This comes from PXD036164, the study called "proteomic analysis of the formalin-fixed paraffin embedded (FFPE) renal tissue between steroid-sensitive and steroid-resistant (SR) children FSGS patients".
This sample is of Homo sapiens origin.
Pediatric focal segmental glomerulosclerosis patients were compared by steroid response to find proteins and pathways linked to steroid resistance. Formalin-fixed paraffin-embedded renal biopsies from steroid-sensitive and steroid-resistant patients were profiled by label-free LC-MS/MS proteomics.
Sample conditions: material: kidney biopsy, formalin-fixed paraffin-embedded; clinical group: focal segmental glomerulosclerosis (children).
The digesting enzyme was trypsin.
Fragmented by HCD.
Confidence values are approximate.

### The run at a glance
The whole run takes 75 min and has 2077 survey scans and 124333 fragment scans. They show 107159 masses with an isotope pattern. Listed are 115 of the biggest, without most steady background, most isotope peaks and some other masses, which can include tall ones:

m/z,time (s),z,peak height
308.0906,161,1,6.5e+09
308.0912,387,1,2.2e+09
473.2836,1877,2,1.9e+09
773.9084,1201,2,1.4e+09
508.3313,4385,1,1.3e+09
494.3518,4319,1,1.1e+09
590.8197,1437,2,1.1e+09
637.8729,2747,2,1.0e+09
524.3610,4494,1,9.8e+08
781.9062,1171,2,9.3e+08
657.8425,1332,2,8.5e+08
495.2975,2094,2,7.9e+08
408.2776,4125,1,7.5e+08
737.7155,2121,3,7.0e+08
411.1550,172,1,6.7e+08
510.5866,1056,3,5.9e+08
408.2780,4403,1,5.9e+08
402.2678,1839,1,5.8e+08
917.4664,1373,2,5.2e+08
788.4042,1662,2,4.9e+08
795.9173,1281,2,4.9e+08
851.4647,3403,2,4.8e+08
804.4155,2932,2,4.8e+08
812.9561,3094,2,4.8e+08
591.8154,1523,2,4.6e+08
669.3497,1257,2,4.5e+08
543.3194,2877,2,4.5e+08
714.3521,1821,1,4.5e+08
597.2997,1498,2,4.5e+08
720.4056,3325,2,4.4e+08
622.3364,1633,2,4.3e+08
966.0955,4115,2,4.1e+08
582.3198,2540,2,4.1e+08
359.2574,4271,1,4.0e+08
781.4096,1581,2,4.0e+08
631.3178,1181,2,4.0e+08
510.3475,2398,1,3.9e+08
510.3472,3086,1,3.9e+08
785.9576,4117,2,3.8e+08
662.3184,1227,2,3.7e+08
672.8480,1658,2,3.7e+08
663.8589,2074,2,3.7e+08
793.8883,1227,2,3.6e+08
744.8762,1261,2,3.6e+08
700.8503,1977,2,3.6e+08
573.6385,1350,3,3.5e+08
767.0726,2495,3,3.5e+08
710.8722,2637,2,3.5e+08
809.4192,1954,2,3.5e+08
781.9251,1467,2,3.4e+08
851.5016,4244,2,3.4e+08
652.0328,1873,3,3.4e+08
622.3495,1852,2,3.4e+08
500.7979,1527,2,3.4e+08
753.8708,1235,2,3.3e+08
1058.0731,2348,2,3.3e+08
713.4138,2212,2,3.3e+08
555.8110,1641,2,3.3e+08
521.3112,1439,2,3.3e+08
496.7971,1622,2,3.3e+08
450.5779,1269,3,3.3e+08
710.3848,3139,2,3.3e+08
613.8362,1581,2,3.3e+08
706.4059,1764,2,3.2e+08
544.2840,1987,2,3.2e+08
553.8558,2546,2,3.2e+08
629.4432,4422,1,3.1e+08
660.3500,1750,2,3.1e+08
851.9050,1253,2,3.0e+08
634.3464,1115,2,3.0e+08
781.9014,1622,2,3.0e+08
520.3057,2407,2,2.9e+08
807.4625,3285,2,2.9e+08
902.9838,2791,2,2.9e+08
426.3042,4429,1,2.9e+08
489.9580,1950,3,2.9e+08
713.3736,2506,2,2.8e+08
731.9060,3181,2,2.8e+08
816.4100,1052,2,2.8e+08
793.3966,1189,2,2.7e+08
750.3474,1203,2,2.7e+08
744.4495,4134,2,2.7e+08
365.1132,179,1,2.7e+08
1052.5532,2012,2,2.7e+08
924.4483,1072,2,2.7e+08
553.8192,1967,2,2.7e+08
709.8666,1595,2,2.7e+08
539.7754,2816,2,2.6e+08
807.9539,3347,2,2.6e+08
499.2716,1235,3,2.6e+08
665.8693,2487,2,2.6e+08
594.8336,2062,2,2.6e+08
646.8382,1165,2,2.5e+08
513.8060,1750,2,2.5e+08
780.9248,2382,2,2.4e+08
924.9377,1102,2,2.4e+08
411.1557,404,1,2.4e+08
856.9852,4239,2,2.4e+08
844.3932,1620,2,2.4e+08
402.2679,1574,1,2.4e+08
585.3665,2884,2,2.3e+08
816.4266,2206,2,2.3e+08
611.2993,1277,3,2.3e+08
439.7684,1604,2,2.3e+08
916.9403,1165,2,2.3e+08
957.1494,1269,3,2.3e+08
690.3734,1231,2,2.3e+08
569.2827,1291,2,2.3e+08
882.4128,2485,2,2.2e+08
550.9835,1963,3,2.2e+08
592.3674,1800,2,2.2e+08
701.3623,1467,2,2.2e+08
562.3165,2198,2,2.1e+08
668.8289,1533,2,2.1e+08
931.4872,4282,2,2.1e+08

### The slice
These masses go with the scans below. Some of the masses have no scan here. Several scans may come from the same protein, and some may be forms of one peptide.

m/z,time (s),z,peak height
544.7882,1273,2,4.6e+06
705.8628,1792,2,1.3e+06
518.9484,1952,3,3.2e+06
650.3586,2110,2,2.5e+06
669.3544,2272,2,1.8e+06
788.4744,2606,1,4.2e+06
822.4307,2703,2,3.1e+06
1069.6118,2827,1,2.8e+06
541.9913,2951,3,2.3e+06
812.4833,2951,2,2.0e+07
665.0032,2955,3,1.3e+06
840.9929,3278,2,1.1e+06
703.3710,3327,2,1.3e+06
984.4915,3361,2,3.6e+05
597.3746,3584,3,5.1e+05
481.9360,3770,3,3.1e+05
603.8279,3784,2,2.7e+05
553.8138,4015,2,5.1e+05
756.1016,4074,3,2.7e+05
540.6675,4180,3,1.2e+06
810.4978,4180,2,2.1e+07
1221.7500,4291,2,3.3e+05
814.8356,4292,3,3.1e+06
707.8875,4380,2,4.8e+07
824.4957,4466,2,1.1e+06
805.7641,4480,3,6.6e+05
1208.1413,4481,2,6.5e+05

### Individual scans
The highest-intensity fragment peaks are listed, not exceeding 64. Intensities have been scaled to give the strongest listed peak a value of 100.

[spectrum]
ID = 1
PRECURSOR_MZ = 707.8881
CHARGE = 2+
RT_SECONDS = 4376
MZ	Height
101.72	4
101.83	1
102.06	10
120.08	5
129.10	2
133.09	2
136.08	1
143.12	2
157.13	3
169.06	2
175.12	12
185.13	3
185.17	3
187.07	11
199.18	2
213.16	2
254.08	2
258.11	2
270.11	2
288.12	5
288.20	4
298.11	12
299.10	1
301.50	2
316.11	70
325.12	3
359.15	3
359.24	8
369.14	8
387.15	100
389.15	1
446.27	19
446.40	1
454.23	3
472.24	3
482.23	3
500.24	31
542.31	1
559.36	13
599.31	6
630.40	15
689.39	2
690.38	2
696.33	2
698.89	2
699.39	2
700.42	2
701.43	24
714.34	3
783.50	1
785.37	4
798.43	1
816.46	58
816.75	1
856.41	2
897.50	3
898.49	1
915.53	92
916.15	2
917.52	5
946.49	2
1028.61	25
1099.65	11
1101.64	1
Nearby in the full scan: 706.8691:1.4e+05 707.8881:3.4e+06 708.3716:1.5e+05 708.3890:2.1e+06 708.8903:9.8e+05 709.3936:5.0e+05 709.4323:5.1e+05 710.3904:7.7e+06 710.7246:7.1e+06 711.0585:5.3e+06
Likeliest peptide: [Formyl]-TGEAIVDAALSALR
Reliability: 0.85
From: Protein disulfide-isomerase A6 (PDIA6, Q15084)
Fragment matches:
a1 102.06
internal-AI-28 157.13
b2-18 169.06
y1 175.12
internal-AI 185.13
internal-IV-28 185.17
b2 187.07
internal-IV 213.16
internal-GEA 258.11
a3 288.12
y2 288.20
b3-18 298.11
b3 316.11
a4 359.15
y3 359.24
b4-18 369.14
b4 387.15
y4 446.27
a5 472.24
b5 500.24
y5 559.36
b6 599.31
y6 630.40
y7 701.43
b7 714.34
b8 785.37
y8 816.46
b9 856.41
y9 915.53
y10 1028.61
y11 1099.65

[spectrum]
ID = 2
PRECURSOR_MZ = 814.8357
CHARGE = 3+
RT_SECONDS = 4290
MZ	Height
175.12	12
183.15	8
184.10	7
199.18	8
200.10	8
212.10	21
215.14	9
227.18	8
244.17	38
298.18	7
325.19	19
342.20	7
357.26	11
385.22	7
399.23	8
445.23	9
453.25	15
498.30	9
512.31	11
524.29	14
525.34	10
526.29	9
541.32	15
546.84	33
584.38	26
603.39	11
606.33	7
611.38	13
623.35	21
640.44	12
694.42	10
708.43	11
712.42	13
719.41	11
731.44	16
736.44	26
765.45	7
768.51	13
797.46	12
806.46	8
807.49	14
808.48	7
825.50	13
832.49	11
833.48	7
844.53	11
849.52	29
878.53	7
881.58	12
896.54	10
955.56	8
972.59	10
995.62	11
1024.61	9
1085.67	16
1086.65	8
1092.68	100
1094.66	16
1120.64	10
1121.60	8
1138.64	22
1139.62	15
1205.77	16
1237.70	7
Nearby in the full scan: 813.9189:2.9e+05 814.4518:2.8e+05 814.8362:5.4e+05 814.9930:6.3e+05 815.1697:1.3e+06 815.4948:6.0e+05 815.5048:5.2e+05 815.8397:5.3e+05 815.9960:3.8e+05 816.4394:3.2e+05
Likeliest peptide: LLGK[Succinyl]VTIAQGGVLPNIQAVLLPK
Reliability: 0.80
From: Histone H2A type 2-A (H2AC18, Q6FI13) (or a close relative), if the peptide is right
Fragment matches:
a2 199.18
internal-AQ 200.10
internal-PN 212.10
internal-TI 215.14
b2 227.18
y2 244.17
internal-LPN 325.19
internal-LGK[Succinyl]V 498.30
b4 512.31
b10^2 541.32
y10^2 546.84
y11^2 603.39
b5 611.38
internal-PNIQAV 623.35
y6 640.44
b6-18 694.42
b6 712.42
y15-17^2 765.45
y7 768.51
b7-18 807.49
b7-17 808.48
b7 825.50
b8-18 878.53
y8 881.58
b8 896.54
y9 995.62
b9 1024.61
y10 1092.68
b11-18 1120.64
b11-17 1121.60
b11 1138.64
y11 1205.77
b12 1237.70

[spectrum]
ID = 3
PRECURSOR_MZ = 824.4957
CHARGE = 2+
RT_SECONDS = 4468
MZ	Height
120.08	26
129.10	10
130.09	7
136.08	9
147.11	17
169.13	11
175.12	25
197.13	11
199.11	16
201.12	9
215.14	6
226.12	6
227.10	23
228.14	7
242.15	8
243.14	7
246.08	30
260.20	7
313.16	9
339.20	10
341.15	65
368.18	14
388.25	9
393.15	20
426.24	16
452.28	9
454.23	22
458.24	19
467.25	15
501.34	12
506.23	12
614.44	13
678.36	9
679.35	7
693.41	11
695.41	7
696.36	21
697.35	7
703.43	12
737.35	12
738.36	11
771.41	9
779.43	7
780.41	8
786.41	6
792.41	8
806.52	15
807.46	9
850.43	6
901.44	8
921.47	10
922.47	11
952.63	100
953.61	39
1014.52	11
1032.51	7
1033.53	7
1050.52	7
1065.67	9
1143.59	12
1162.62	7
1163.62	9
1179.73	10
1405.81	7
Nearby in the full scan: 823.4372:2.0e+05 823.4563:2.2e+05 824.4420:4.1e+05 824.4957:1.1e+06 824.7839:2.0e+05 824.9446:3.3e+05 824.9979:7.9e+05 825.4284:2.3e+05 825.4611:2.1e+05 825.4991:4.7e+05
Likeliest peptide: [Formyl]-ITPENLPQILLQLK
Reliability: 0.85
From: Matrin-3 (MATR3, P43243)
Fragment matches:
y1-18 129.10
y1-17 130.09
y1 147.11
a2 215.14
b2 243.14
y2 260.20
internal-LPQ 339.20
internal-PEN 341.15
y3 388.25
internal-PENL 454.23
y4 501.34
y5 614.44
b6 696.36
y12^2 703.43
b8 921.47
b8 iso1 922.47
y8 952.63
y10 1179.73

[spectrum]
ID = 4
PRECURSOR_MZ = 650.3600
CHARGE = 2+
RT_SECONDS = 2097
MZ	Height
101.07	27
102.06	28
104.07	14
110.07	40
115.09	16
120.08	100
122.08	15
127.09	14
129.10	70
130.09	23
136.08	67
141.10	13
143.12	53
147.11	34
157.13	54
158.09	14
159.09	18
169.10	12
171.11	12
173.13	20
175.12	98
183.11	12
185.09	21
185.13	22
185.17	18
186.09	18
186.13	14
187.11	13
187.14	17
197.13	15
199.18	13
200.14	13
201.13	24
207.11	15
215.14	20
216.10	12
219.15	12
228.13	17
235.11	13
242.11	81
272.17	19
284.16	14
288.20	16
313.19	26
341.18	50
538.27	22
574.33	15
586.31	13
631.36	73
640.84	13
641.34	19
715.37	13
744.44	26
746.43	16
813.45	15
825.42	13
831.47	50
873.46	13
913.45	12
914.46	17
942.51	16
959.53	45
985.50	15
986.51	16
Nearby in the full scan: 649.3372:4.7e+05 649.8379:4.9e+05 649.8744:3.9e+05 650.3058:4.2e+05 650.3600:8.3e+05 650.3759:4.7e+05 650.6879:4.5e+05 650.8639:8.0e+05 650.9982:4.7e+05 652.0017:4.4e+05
Likeliest peptide: [Formyl]-VGGVQSLGGTGALR
Reliability: 0.90
From: Aspartate aminotransferase, cytoplasmic (GOT1, P17174)
Fragment matches:
immonium Q 101.07
y1-17 158.09
y1 175.12
b2 185.09
internal-GGT 216.10
internal-LGG 228.13
b3 242.11
y2 288.20
b4 341.18
y6 574.33
y7 631.36
y8 744.44
y9 831.47
y10-17 942.51
y10 959.53

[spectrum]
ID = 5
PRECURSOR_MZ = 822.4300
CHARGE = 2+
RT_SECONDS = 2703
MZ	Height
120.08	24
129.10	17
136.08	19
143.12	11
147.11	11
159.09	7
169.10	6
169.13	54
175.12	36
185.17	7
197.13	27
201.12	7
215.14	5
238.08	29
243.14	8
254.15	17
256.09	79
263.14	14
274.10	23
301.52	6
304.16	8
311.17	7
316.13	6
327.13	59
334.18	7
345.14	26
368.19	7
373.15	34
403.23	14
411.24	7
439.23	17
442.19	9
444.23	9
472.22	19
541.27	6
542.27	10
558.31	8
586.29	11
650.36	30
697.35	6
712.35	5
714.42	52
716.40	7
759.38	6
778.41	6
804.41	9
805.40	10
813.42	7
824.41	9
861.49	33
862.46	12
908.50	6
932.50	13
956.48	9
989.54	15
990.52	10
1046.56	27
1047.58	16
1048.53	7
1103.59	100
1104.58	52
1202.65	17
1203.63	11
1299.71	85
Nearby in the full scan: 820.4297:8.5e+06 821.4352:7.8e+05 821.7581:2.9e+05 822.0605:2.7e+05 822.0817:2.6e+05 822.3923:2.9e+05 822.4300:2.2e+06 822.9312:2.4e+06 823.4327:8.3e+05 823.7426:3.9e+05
Likeliest peptide: [Formyl]-GSTAPVGGGAFPTIVER
Reliability: 0.85
From: Protein disulfide-isomerase A6 (PDIA6, Q15084)
Fragment matches:
immonium F 120.08
internal-PV-28 169.13
y1 175.12
internal-PV 197.13
internal-PVG 254.15
b3-18 256.09
b3 274.10
y2 304.16
internal-PVGG 311.17
b4-18 327.13
b4 345.14
internal-PVGGG 368.19
y3 403.23
internal-PVGGGA 439.23
b5 442.19
b6 541.27
y13^2 650.36
y6 714.42
p-18^2 813.42
y7 861.49
y9 989.54
y10 1046.56
y11 1103.59
y12 1202.65
y13 1299.71

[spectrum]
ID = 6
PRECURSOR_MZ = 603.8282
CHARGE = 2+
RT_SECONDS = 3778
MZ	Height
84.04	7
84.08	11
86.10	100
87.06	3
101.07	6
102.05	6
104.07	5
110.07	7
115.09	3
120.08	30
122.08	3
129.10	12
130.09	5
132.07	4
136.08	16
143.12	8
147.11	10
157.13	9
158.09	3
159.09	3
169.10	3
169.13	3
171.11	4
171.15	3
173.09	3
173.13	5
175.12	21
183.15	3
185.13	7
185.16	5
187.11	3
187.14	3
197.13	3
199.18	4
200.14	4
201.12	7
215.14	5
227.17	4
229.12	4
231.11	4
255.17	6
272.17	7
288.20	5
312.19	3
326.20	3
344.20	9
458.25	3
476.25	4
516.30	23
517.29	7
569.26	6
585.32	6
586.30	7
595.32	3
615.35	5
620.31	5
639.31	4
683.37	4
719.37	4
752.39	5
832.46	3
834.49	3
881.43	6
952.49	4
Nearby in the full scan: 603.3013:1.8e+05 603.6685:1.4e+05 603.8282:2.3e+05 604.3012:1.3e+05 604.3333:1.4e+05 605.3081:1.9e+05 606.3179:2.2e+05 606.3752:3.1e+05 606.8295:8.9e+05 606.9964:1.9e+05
Likeliest peptide: [Acetyl]-VLAELYVSDR
Reliability: 0.99
From: Asparagine--tRNA ligase, cytoplasmic (NARS1, O43776)
Fragment matches:
immonium E-18 84.04
immonium L/I 86.10
immonium E 102.05
immonium Y 136.08
y1-17 158.09
y1 175.12
a2 227.17
b2 255.17
b3 326.20
y4 476.25
p-17^2 595.32
y5 639.31
y6 752.39
y7 881.43

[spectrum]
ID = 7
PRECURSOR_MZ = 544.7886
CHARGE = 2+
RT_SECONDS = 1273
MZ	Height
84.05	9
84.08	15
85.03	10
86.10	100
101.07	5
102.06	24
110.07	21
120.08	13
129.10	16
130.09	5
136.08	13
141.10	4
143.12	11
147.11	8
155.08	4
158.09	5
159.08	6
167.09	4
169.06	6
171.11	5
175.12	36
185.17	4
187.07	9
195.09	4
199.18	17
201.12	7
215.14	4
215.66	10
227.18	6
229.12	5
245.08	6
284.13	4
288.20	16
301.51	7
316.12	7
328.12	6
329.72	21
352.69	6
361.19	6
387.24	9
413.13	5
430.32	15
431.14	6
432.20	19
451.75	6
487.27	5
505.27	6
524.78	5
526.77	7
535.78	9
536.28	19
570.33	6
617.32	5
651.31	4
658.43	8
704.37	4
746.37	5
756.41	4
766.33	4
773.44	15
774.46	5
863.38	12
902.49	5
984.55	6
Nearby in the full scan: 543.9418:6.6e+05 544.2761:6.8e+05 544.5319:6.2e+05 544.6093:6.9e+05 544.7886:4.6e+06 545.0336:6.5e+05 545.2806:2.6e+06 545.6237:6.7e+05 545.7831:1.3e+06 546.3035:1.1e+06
Likeliest peptide: [Formyl]-ASEDLEKLR
Reliability: 0.80
From: Histone acetyltransferase KAT7 (KAT7, O95251), if the peptide is right
Fragment matches:
immonium E-18 84.05
immonium K-17 84.08
immonium L/I 86.10
immonium E 102.06
y1-17 158.09
a2 159.08
b2-18 169.06
y1 175.12
b2 187.07
internal-DL-28 201.12
internal-DL 229.12
y2 288.20
b3 316.12
y5^2 329.72
b4-18 413.13
b4 431.14
y7^2 451.75
p-18^2 535.78
p-17^2 536.28
y5 658.43
y6 773.44
y7 902.49

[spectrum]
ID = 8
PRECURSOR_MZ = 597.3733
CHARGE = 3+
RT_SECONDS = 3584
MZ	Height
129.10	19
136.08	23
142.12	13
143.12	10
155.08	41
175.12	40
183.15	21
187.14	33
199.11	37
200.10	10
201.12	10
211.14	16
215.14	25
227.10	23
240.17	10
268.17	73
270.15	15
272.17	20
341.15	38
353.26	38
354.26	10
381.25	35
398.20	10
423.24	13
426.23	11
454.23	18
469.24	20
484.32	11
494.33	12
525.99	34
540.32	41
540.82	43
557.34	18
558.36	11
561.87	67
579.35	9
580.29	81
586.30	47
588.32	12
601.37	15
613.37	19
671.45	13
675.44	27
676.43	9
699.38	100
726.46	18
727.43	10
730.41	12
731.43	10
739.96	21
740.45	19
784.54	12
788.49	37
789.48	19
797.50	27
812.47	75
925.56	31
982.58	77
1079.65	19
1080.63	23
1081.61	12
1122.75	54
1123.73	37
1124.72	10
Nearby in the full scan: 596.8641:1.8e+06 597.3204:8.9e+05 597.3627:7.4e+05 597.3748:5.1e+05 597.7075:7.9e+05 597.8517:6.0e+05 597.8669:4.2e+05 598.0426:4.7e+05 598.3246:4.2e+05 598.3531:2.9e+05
Likeliest peptide: ITPENLPQILLQLK[Methyl]R
Reliability: 0.80
From: Matrin-3 (MATR3, P43243), if the peptide is right
Fragment matches:
y1 175.12
a2 187.14
b2 215.14
y13^3 525.99
y9^2 561.87
y5 671.45
y11^2 675.44
y12^2 739.96
y6 784.54
y13^2 788.49
y9 1122.75

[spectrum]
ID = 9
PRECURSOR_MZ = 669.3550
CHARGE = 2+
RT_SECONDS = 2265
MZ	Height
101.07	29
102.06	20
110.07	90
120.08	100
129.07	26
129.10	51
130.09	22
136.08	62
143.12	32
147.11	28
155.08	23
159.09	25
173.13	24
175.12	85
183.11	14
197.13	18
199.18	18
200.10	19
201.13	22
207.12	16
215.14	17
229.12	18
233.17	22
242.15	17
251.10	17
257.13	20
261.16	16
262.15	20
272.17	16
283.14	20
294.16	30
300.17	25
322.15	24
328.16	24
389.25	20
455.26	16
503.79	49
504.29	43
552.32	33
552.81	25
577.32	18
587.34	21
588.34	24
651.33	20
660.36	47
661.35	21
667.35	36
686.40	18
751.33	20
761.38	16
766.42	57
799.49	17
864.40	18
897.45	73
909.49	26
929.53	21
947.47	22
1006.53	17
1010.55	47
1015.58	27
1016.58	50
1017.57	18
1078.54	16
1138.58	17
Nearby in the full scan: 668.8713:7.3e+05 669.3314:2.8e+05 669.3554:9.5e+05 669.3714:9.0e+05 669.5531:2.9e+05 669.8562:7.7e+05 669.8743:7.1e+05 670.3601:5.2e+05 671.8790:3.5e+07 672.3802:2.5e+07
Likeliest peptide: GAAGALMVYDITR
Reliability: 0.99
From: Ras-related protein Rab-14 (RAB14, P61106)
Fragment matches:
a2 101.07
b2 129.07
immonium Y 136.08
y1 175.12
b3 200.10
internal-GAL 242.15
b4 257.13
a5 300.17
b5 328.16
y3 389.25
y5 667.35
y6 766.42
y7 897.45
y8 1010.55
y10 1138.58

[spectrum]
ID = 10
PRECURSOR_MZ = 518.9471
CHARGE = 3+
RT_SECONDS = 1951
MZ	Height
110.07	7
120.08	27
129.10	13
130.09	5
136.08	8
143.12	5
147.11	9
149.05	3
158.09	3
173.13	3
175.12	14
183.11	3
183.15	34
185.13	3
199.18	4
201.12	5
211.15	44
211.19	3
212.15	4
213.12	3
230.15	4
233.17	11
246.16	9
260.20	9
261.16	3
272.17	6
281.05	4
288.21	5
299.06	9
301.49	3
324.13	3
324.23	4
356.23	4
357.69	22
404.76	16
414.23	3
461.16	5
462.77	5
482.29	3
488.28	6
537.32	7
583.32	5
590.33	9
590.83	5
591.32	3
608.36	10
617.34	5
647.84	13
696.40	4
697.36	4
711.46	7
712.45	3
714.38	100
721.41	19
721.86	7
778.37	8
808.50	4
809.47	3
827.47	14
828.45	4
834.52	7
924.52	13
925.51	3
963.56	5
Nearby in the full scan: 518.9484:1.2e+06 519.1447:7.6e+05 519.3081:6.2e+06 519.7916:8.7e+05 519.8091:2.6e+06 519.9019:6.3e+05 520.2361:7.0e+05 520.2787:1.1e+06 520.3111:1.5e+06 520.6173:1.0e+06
Likeliest peptide: IFDSEEILAGYK[Methyl]R
Reliability: 0.55
From: Asparagine--tRNA ligase, cytoplasmic (NARS1, O43776), if the peptide is right
Fragment matches:
immonium F 120.08
immonium Y 136.08
y1-17 158.09
y1 175.12
a2 233.17
b2 261.16
y8^2 482.29
y4 537.32
y5-17 591.32
y5 608.36
y11^2 647.84
y7 834.52
y8 963.56

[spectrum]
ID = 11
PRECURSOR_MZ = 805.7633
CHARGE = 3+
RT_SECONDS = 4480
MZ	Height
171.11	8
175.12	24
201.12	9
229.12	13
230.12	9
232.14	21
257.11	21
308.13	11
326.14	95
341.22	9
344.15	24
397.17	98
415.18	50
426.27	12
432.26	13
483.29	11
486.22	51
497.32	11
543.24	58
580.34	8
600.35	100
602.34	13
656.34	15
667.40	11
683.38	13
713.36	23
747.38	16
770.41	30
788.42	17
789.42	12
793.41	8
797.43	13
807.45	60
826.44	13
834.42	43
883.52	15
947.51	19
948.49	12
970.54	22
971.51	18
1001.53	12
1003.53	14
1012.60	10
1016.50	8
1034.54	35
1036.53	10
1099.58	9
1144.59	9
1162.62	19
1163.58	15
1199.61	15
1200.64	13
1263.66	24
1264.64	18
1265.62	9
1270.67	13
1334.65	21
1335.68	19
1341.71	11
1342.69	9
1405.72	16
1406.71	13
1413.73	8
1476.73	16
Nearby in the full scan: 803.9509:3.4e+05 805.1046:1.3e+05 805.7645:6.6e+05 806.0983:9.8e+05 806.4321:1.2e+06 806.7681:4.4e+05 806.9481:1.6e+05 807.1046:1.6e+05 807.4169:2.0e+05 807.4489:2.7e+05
Likeliest peptide: [Formyl]-DLSAAGIGLLAAATQSLSM[Oxidation]PASLGR
Reliability: 0.90
From: Matrin-3 (MATR3, P43243)
Fragment matches:
internal-GI 171.11
y1 175.12
internal-LS 201.12
a2 229.12
internal-TQ 230.12
y2 232.14
b2 257.11
b3-18 326.14
internal-GIGL 341.22
b3 344.15
b4-18 397.17
b4 415.18
y4 432.26
b5 486.22
b6 543.24
y6 600.35
b7 656.34
y7-64 683.38
b8 713.36
y7 747.38
b9 826.44
y8 834.42
y9 947.51
y10-64 970.54
y10 1034.54
y11-18 1144.59
y12 1263.66
y13 1334.65
y14 1405.72
y15 1476.73

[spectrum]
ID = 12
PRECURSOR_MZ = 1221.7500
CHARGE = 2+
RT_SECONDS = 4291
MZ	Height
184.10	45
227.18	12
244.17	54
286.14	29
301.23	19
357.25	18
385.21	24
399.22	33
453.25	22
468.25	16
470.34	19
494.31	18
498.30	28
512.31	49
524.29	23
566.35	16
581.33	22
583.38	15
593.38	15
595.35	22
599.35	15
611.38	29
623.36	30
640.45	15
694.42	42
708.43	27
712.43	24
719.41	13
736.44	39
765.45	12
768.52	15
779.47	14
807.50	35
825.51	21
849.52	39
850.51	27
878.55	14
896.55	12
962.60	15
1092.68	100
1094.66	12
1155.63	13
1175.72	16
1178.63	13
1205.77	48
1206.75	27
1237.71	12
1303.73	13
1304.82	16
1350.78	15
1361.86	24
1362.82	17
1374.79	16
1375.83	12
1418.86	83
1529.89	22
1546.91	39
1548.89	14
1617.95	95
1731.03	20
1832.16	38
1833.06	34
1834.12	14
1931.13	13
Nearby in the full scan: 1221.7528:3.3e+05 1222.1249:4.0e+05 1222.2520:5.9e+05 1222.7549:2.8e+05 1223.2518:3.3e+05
Likeliest peptide: LLGK[Succinyl]VTIAQGGVLPNIQAVLLPK
Reliability: 0.90
From: Histone H2A type 2-A (H2AC18, Q6FI13) (or a close relative)
Fragment matches:
b2 227.18
y2 244.17
internal-GK[Succinyl] 286.14
y3 357.25
internal-GK[Succinyl]V 385.21
internal-LGK[Succinyl] 399.22
internal-PNIQ 453.25
y4 470.34
b4-18 494.31
internal-LGK[Succinyl]V 498.30
b4 512.31
internal-PNIQA 524.29
a5 583.38
b5 611.38
internal-PNIQAV 623.36
y6 640.45
b6-18 694.42
b6 712.43
y15-17^2 765.45
b7-18 807.50
b7 825.51
b8-18 878.55
b8 896.55
y10 1092.68
y11 1205.77
b12 1237.71
y12 1304.82
b13 1350.78
y13 1361.86
y14 1418.86
y15-17 1529.89
y15 1546.91
y16 1617.95
y17 1731.03

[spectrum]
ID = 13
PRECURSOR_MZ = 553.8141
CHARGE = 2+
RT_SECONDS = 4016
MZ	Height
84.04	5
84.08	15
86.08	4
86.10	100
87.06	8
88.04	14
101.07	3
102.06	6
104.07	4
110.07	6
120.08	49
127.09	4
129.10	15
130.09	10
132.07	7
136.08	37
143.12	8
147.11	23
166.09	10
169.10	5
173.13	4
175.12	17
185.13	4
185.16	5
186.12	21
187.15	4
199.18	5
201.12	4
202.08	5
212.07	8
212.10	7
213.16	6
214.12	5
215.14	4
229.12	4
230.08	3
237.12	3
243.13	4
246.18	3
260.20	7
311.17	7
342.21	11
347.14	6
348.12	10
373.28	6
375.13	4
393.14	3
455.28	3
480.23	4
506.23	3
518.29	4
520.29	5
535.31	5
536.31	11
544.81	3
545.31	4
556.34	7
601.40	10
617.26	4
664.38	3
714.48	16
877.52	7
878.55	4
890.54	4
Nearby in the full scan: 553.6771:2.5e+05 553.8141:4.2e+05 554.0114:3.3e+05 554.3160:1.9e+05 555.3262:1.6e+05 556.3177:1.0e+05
Likeliest peptide: [Formyl]-NSYLEVLLK
Reliability: 0.85
From: Protein disulfide-isomerase A6 (PDIA6, Q15084)
Fragment matches:
immonium E-18 84.04
immonium K-17 84.08
immonium L/I 86.10
immonium N 87.06
immonium E 102.06
y1-18 129.10
y1-17 130.09
immonium Y 136.08
y1 147.11
a2 202.08
b2-18 212.07
b2 230.08
y2 260.20
internal-LEV 342.21
y3 373.28
b3-18 375.13
b3 393.14
b4 506.23
p-18^2 544.81
y5 601.40
b5-18 617.26
y6 714.48

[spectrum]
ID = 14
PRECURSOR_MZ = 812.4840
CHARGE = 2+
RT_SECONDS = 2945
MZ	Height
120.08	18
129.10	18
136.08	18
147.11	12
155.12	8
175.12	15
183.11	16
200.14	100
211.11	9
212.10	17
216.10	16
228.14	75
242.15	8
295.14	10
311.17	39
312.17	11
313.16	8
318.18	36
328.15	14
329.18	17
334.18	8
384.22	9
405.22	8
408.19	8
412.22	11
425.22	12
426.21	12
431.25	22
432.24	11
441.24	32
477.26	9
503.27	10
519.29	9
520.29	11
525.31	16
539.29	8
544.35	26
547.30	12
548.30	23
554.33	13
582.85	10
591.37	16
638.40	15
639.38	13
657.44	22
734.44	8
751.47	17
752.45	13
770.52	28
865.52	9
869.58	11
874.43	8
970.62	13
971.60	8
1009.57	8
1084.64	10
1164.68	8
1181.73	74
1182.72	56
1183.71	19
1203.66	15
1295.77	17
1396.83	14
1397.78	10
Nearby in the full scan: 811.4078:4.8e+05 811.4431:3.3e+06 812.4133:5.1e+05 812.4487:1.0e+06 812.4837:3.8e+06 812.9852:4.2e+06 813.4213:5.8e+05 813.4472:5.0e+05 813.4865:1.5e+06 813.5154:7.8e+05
Likeliest peptide: NLTNPNTVIILIGNK
Reliability: 0.99
From: Ras-related protein Rab-14 (RAB14, P61106)
Fragment matches:
y1-18 129.10
y1 147.11
a2 200.14
b2-17 211.11
internal-NP 212.10
internal-TN 216.10
b2 228.14
b3-18 311.17
y3 318.18
b3 329.18
internal-PNTV 412.22
b4-18 425.22
b4-17 426.21
internal-PNTVI 525.31
y5 544.35
y11-17^2 582.85
y11^2 591.37
y12-18^2 639.38
y6 657.44
y7 770.52
y8 869.58
y9 970.62
y11-17 1164.68
y11 1181.73
y12 1295.77
y13 1396.83

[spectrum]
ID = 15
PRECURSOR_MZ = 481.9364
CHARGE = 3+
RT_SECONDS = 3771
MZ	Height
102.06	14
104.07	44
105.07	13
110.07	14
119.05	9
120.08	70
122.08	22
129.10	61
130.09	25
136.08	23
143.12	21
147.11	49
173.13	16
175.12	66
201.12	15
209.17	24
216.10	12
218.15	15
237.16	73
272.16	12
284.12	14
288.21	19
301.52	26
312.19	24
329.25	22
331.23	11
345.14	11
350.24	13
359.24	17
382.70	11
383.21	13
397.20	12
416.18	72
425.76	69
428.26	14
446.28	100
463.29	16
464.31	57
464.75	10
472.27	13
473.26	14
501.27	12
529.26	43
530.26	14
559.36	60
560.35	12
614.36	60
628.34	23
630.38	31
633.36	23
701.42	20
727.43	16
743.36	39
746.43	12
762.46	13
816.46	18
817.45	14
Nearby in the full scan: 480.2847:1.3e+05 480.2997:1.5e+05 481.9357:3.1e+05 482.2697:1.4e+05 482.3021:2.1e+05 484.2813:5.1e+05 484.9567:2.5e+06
Compared with scan 1, the neutral mass is about 29.03 Da heavier. Shared peaks include that scan's y1, y2, y3, y4, y5, y6, y7 and y8. Shifted by that mass: that scan's b2 to 216.10, b3 to 345.14, b4 to 416.18, b5 to 529.26, b6 to 628.34.
Likeliest peptide: [Carbamidomethyl]-TGEAIVDAALSALR
Reliability: 0.65
From: Protein disulfide-isomerase A6 (PDIA6, Q15084), if the peptide is right
Fragment matches:
immonium E 102.06
y1 175.12
b2 216.10
internal-ALS 272.16
y2 288.21
b3 345.14
y3 359.24
b4 416.18
y4-18 428.26
y4 446.28
a5 501.27
b5 529.26
y5 559.36
b6 628.34
y6 630.38
y7 701.42
b7 743.36
y8 816.46

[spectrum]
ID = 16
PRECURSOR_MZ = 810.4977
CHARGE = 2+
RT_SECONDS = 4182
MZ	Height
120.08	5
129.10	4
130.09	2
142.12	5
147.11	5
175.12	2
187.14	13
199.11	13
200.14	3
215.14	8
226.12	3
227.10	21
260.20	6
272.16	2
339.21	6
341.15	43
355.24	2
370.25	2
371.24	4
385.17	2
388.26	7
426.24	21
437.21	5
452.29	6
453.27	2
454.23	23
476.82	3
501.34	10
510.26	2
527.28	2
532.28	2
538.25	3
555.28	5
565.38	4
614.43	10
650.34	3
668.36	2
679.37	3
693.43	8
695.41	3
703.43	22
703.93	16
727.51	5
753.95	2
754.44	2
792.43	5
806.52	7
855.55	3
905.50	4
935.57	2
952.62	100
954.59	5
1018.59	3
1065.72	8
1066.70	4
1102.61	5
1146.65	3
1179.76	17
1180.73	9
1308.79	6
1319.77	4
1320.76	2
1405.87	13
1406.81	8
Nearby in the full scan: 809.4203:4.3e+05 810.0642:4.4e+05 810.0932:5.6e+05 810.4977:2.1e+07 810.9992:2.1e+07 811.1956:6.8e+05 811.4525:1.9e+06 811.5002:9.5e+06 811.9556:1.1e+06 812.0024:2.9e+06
Relative to scan 3, this peptide measures about 28.00 Da lighter. Recurring here: scan 3's y1, y2, y3, y4, y5, y8 and y12^2. Shifted by that mass: scan 3's b2 to 215.14, b6 to 668.36.
Likeliest peptide: ITPENLPQILLQLK
Reliability: 0.99
From: Matrin-3 (MATR3, P43243)
Fragment matches:
y1-18 129.10
y1-17 130.09
y1 147.11
a2 187.14
internal-TP 199.11
b2 215.14
internal-PQ 226.12
internal-PE 227.10
y2 260.20
internal-LPQ 339.21
internal-PEN 341.15
internal-QIL 355.24
y3-18 370.25
y3-17 371.24
y3 388.26
internal-PENL 454.23
y8^2 476.82
y4 501.34
b5-17 538.25
b5 555.28
y5 614.43
b6-18 650.34
b6 668.36
internal-PQILLQ 693.43
y12^2 703.43
y6 727.51
y13^2 753.95
y7 855.55
y8-17 935.57
y8 952.62
y9 1065.72
b10-17 1102.61
y10 1179.76
y11 1308.79
y12 1405.87

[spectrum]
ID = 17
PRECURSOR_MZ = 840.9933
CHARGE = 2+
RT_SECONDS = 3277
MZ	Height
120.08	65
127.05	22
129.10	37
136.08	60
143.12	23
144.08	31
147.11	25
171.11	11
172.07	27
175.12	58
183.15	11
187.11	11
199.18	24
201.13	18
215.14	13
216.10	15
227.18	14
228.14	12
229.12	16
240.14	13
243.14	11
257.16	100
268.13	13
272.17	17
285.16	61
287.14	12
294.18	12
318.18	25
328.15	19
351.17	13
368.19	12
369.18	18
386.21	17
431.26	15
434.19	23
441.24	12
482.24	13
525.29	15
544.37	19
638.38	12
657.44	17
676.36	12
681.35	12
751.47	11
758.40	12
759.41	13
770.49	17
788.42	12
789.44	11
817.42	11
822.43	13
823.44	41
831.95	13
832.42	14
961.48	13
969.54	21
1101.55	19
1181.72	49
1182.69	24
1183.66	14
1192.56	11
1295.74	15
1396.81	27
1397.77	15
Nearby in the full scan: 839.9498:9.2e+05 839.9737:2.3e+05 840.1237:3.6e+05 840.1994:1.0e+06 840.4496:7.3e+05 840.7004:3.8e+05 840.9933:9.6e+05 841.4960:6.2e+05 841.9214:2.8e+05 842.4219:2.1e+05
Compared with scan 14, this peptide measures about 57.02 Da heavier. Shared peaks include that scan's y1, y3, y6, y11 and y13. Shifted by that mass: scan 14's b2 to 285.16, b3 to 386.21.
Likeliest peptide: [Carbamidomethyl]-NLTNPNTVIILIGNK
Reliability: 0.85
From: Ras-related protein Rab-14 (RAB14, P61106)
Fragment matches:
y1-18 129.10
a1 144.08
y1 147.11
b1 172.07
a2 257.16
b2-17 268.13
b2 285.16
y3 318.18
b3-18 368.19
b3-17 369.18
b3 386.21
y4 431.26
b4-18 482.24
y6 657.44
y11 1181.72
y12 1295.74
y13 1396.81

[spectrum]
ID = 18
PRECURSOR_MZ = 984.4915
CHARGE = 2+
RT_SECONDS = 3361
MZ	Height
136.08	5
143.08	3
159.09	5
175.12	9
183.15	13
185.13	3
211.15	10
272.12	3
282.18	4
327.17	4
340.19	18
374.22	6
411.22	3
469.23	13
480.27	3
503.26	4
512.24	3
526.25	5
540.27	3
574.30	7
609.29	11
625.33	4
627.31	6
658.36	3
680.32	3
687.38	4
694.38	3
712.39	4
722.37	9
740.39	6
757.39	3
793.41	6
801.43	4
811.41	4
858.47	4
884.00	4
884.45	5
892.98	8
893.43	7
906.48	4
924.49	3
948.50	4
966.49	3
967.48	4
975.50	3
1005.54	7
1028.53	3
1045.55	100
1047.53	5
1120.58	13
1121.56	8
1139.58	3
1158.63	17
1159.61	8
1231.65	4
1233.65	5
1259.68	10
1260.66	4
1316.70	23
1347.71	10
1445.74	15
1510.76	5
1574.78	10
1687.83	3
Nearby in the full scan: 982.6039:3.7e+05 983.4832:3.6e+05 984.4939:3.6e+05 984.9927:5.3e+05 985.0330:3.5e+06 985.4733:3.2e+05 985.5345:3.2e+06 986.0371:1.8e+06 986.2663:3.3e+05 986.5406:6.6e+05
Likeliest peptide: AAEWYNIDFSLQNQLR
Reliability: 0.90
From: Protein flightless-1 homolog (FLII, Q13045)
Fragment matches:
immonium Y 136.08
b2 143.08
immonium W 159.09
y1 175.12
y5 658.36
y7 858.47
p-18^2 975.50
y8 1005.54
y9 1120.58
y10 1233.65
y11 1347.71
y12 1510.76
Likely interfering peptide: IAPLEEGTLPFNLAEAQR (2+), giving b2 185.13, y3 374.22, y4 503.26, y5 574.30, y6 687.38, y9 1045.55, y10 1158.63, y11 1259.68, y12 1316.70, y13 1445.74, y14 1574.78

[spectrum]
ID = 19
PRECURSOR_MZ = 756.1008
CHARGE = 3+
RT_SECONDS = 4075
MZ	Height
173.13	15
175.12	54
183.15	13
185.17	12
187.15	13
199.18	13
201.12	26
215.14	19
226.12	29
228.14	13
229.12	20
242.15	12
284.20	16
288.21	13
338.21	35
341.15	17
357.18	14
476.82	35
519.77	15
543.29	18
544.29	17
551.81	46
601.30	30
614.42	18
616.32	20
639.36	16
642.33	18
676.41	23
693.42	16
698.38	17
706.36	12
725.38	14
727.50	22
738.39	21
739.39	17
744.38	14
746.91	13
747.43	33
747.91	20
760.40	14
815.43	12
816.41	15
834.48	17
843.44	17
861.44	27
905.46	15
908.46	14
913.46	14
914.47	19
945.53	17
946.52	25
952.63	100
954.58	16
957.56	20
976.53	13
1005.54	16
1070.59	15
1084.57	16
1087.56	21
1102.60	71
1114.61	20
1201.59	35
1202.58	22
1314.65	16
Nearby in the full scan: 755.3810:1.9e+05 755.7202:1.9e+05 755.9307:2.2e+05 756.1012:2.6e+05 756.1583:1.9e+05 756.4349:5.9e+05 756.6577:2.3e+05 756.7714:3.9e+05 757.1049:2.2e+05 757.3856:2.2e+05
Likeliest peptide: YPEDK[Methyl]ITPENLPQILLQLK
Reliability: 0.25
Lower-ranked matches: YPE[Methyl]DKITPENLPQILLQLK - 0.05; YPED[Methyl]KITPENLPQILLQLK - 0.05
From: Matrin-3 (MATR3, P43243), if the peptide is right
Fragment matches (top candidate):
internal-PEN 341.15
internal-ENL 357.18
y8^2 476.82
b10^2 601.30
y5 614.42
b12^2 706.36
y6 727.50
b6 760.40
b7-18 843.44
b7 861.44
y8 952.63
b9 1087.56
b10 1201.59
b11 1314.65

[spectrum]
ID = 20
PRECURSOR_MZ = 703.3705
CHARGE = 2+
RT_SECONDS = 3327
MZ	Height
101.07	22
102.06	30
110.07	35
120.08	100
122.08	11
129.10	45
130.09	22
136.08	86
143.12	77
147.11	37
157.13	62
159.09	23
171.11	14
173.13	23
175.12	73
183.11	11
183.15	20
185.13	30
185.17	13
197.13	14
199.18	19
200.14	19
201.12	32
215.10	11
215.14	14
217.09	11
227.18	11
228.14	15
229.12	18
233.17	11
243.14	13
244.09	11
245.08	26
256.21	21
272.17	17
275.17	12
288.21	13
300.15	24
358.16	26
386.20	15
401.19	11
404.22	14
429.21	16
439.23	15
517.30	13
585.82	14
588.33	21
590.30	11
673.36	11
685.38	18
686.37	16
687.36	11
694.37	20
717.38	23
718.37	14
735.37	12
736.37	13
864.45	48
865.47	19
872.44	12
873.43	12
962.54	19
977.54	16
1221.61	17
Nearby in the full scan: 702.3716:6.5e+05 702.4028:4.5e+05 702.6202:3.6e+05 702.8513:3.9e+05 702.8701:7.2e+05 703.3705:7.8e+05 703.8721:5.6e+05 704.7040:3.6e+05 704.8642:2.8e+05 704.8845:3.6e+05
Likeliest peptide: ALDELFEAIEQK
Reliability: 0.99
From: Inverted formin-2 (INF2, Q27J81)
Fragment matches:
immonium Q 101.07
immonium E 102.06
immonium F 120.08
y1-18 129.10
y1-17 130.09
y1 147.11
a2 157.13
b2 185.13
y2 275.17
b3 300.15
internal-LDE 358.16
y3-18 386.20
y3 404.22
y4 517.30
y5 588.33
p-18^2 694.37
y6 717.38
y7 864.45
y8 977.54
y10 1221.61

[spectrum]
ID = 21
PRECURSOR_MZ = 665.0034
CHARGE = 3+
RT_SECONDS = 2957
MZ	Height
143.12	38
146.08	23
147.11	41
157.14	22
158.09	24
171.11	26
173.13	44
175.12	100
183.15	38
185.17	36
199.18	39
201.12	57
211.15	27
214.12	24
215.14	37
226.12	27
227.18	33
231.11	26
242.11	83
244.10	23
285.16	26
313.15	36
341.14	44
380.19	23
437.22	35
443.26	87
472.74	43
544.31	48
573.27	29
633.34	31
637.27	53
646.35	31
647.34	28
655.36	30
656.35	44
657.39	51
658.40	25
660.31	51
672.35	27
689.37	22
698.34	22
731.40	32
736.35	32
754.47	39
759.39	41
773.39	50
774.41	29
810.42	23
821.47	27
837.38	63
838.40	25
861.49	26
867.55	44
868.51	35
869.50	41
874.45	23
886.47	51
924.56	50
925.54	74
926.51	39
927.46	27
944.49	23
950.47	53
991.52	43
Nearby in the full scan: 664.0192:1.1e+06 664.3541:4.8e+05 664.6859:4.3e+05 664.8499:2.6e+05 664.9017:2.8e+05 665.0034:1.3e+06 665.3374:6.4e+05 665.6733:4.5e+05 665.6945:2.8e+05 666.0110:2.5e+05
Likeliest peptide: QM[Oxidation]AEIAVNAVLTVADM[Oxidation]ER
Reliability: 0.90
From: T-complex protein 1 subunit epsilon (CCT5, P48643)
Fragment matches:
y1-17 158.09
y1 175.12
y5-64 573.27
y5 637.27
b6 660.31
y7 837.38
y8-64 886.47
y8 950.47

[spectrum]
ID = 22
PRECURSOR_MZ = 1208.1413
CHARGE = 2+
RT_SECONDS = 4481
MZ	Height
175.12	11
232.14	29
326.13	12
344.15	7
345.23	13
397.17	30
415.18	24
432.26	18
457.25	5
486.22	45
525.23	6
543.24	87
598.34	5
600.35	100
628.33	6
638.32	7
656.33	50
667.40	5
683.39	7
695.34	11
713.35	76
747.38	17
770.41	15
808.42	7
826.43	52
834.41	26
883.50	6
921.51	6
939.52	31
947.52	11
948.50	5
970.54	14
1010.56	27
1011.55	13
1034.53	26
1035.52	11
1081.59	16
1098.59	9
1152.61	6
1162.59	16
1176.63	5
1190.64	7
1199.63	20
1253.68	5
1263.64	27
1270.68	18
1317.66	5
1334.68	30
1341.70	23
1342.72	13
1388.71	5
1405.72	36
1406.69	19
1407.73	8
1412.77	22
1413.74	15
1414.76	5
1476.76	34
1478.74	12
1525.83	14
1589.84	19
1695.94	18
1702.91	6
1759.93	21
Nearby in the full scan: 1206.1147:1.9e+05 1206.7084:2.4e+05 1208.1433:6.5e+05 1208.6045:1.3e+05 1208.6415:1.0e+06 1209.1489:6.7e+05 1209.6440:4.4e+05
The same neutral mass as scan 11, at another charge and at about the same time. The peaks in common include scan 11's y6, y7, y8, y10, y12, y13, y14 and y15.
Likeliest peptide: [Formyl]-DLSAAGIGLLAAATQSLSM[Oxidation]PASLGR
Reliability: 0.90
From: Matrin-3 (MATR3, P43243)
Fragment matches:
y1 175.12
y2 232.14
b3-18 326.13
b3 344.15
y3 345.23
b4-18 397.17
b4 415.18
y4 432.26
b5 486.22
b6-18 525.23
b6 543.24
y6 600.35
a7 628.33
b7-18 638.32
b7 656.33
b8-18 695.34
b8 713.35
y7 747.38
b9-18 808.42
b9 826.43
y8 834.41
y9-64 883.50
b10-18 921.51
b10 939.52
y10-64 970.54
b11 1010.56
y10 1034.53
b12 1081.59
y11-64 1098.59
y11 1162.59
p-17^2 1199.63
b14 1253.68
y12 1263.64
y13-64 1270.68
y13-17 1317.66
y13 1334.68
y14 1405.72
y15 1476.76
y16-64 1525.83
y16 1589.84
y18-64 1695.94
y17 1702.91
y18 1759.93

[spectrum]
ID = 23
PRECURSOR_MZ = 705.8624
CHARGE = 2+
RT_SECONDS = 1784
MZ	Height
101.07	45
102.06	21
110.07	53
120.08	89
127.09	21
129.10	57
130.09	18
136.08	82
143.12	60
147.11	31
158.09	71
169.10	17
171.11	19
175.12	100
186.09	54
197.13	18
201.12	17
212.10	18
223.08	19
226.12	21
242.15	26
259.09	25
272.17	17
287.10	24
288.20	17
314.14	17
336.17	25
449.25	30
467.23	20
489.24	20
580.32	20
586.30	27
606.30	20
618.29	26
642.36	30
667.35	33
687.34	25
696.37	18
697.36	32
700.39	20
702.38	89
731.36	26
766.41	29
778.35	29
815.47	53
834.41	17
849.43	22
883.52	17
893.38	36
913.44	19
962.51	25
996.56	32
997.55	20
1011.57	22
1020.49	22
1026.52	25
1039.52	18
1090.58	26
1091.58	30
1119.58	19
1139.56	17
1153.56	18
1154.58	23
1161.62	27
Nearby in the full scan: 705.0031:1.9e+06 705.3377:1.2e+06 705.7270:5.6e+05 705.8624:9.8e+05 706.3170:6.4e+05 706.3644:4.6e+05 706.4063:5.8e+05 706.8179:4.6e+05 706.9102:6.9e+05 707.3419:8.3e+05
Compared with scan 9, the neutral mass is about 73.01 Da heavier. The peaks in common include that scan's y1, y5 and y6.
Likeliest peptide: [Carbamidomethyl]-GAAGALM[Oxidation]VYDITR
Reliability: 0.70
From: Ras-related protein Rab-14 (RAB14, P61106), if the peptide is right
Fragment matches:
immonium Y 136.08
a2 158.09
y1 175.12
b2 186.09
internal-GAL 242.15
b4 314.14
y5 667.35
p-17^2 697.36
y6 766.41
y7 913.44
y8 1026.52
y10-64 1090.58
y10 1154.58
y11-64 1161.62

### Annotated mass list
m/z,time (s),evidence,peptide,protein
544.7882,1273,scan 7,[Formyl]-ASEDLEKLR (uncertain),"KAT7, if the peptide is right"
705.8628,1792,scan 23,[Carbamidomethyl]-GAAGALM[Oxidation]VYDITR (uncertain),"RAB14, if the peptide is right"
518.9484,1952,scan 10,IFDSEEILAGYK[Methyl]R (uncertain),"NARS1, if the peptide is right"
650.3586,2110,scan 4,[Formyl]-VGGVQSLGGTGALR,GOT1
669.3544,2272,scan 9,GAAGALMVYDITR,RAB14
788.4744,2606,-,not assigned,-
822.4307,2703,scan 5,[Formyl]-GSTAPVGGGAFPTIVER,PDIA6
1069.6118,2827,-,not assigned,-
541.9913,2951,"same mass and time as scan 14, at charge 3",NLTNPNTVIILIGNK,RAB14
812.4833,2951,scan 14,NLTNPNTVIILIGNK,RAB14
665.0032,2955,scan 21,QM[Oxidation]AEIAVNAVLTVADM[Oxidation]ER,CCT5
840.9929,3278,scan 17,[Carbamidomethyl]-NLTNPNTVIILIGNK,RAB14
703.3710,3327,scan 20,ALDELFEAIEQK,INF2
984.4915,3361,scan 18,AAEWYNIDFSLQNQLR,FLII
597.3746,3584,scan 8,ITPENLPQILLQLK[Methyl]R (uncertain),"MATR3, if the peptide is right"
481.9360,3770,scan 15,[Carbamidomethyl]-TGEAIVDAALSALR (uncertain),"PDIA6, if the peptide is right"
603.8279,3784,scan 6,[Acetyl]-VLAELYVSDR,NARS1
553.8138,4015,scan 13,[Formyl]-NSYLEVLLK,PDIA6
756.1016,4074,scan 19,YPEDK[Methyl]ITPENLPQILLQLK (only a guess),"MATR3, if the peptide is right"
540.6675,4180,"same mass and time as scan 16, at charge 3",ITPENLPQILLQLK,MATR3
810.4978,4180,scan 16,ITPENLPQILLQLK,MATR3
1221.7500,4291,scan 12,LLGK[Succinyl]VTIAQGGVLPNIQAVLLPK,H2AC18 (or a close relative)
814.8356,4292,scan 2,LLGK[Succinyl]VTIAQGGVLPNIQAVLLPK (uncertain),"H2AC18 (or a close relative), if the peptide is right"
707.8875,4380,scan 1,[Formyl]-TGEAIVDAALSALR,PDIA6
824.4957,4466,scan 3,[Formyl]-ITPENLPQILLQLK,MATR3
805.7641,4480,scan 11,[Formyl]-DLSAAGIGLLAAATQSLSM[Oxidation]PASLGR,MATR3
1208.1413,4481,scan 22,[Formyl]-DLSAAGIGLLAAATQSLSM[Oxidation]PASLGR,MATR3

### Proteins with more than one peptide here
- Scans 1, 5 and 13: 3 peptides of Protein disulfide-isomerase A6 (PDIA6, Q15084). These scans cover residues 119-132, 314-322 and 393-409 of its 440 residues. Scan 15 may belong here too.
- Scans 3, 11, 16 and 22: 2 peptides of Matrin-3 (MATR3, P43243). These scans cover residues 20-44 and 133-146 of its 847 residues. Scans 8 and 19 may belong here too.
- Scans 9, 14 and 17: 2 peptides of Ras-related protein Rab-14 (RAB14, P61106). These scans cover residues 83-95 and 111-125 of its 215 residues. Scan 23 may belong here too.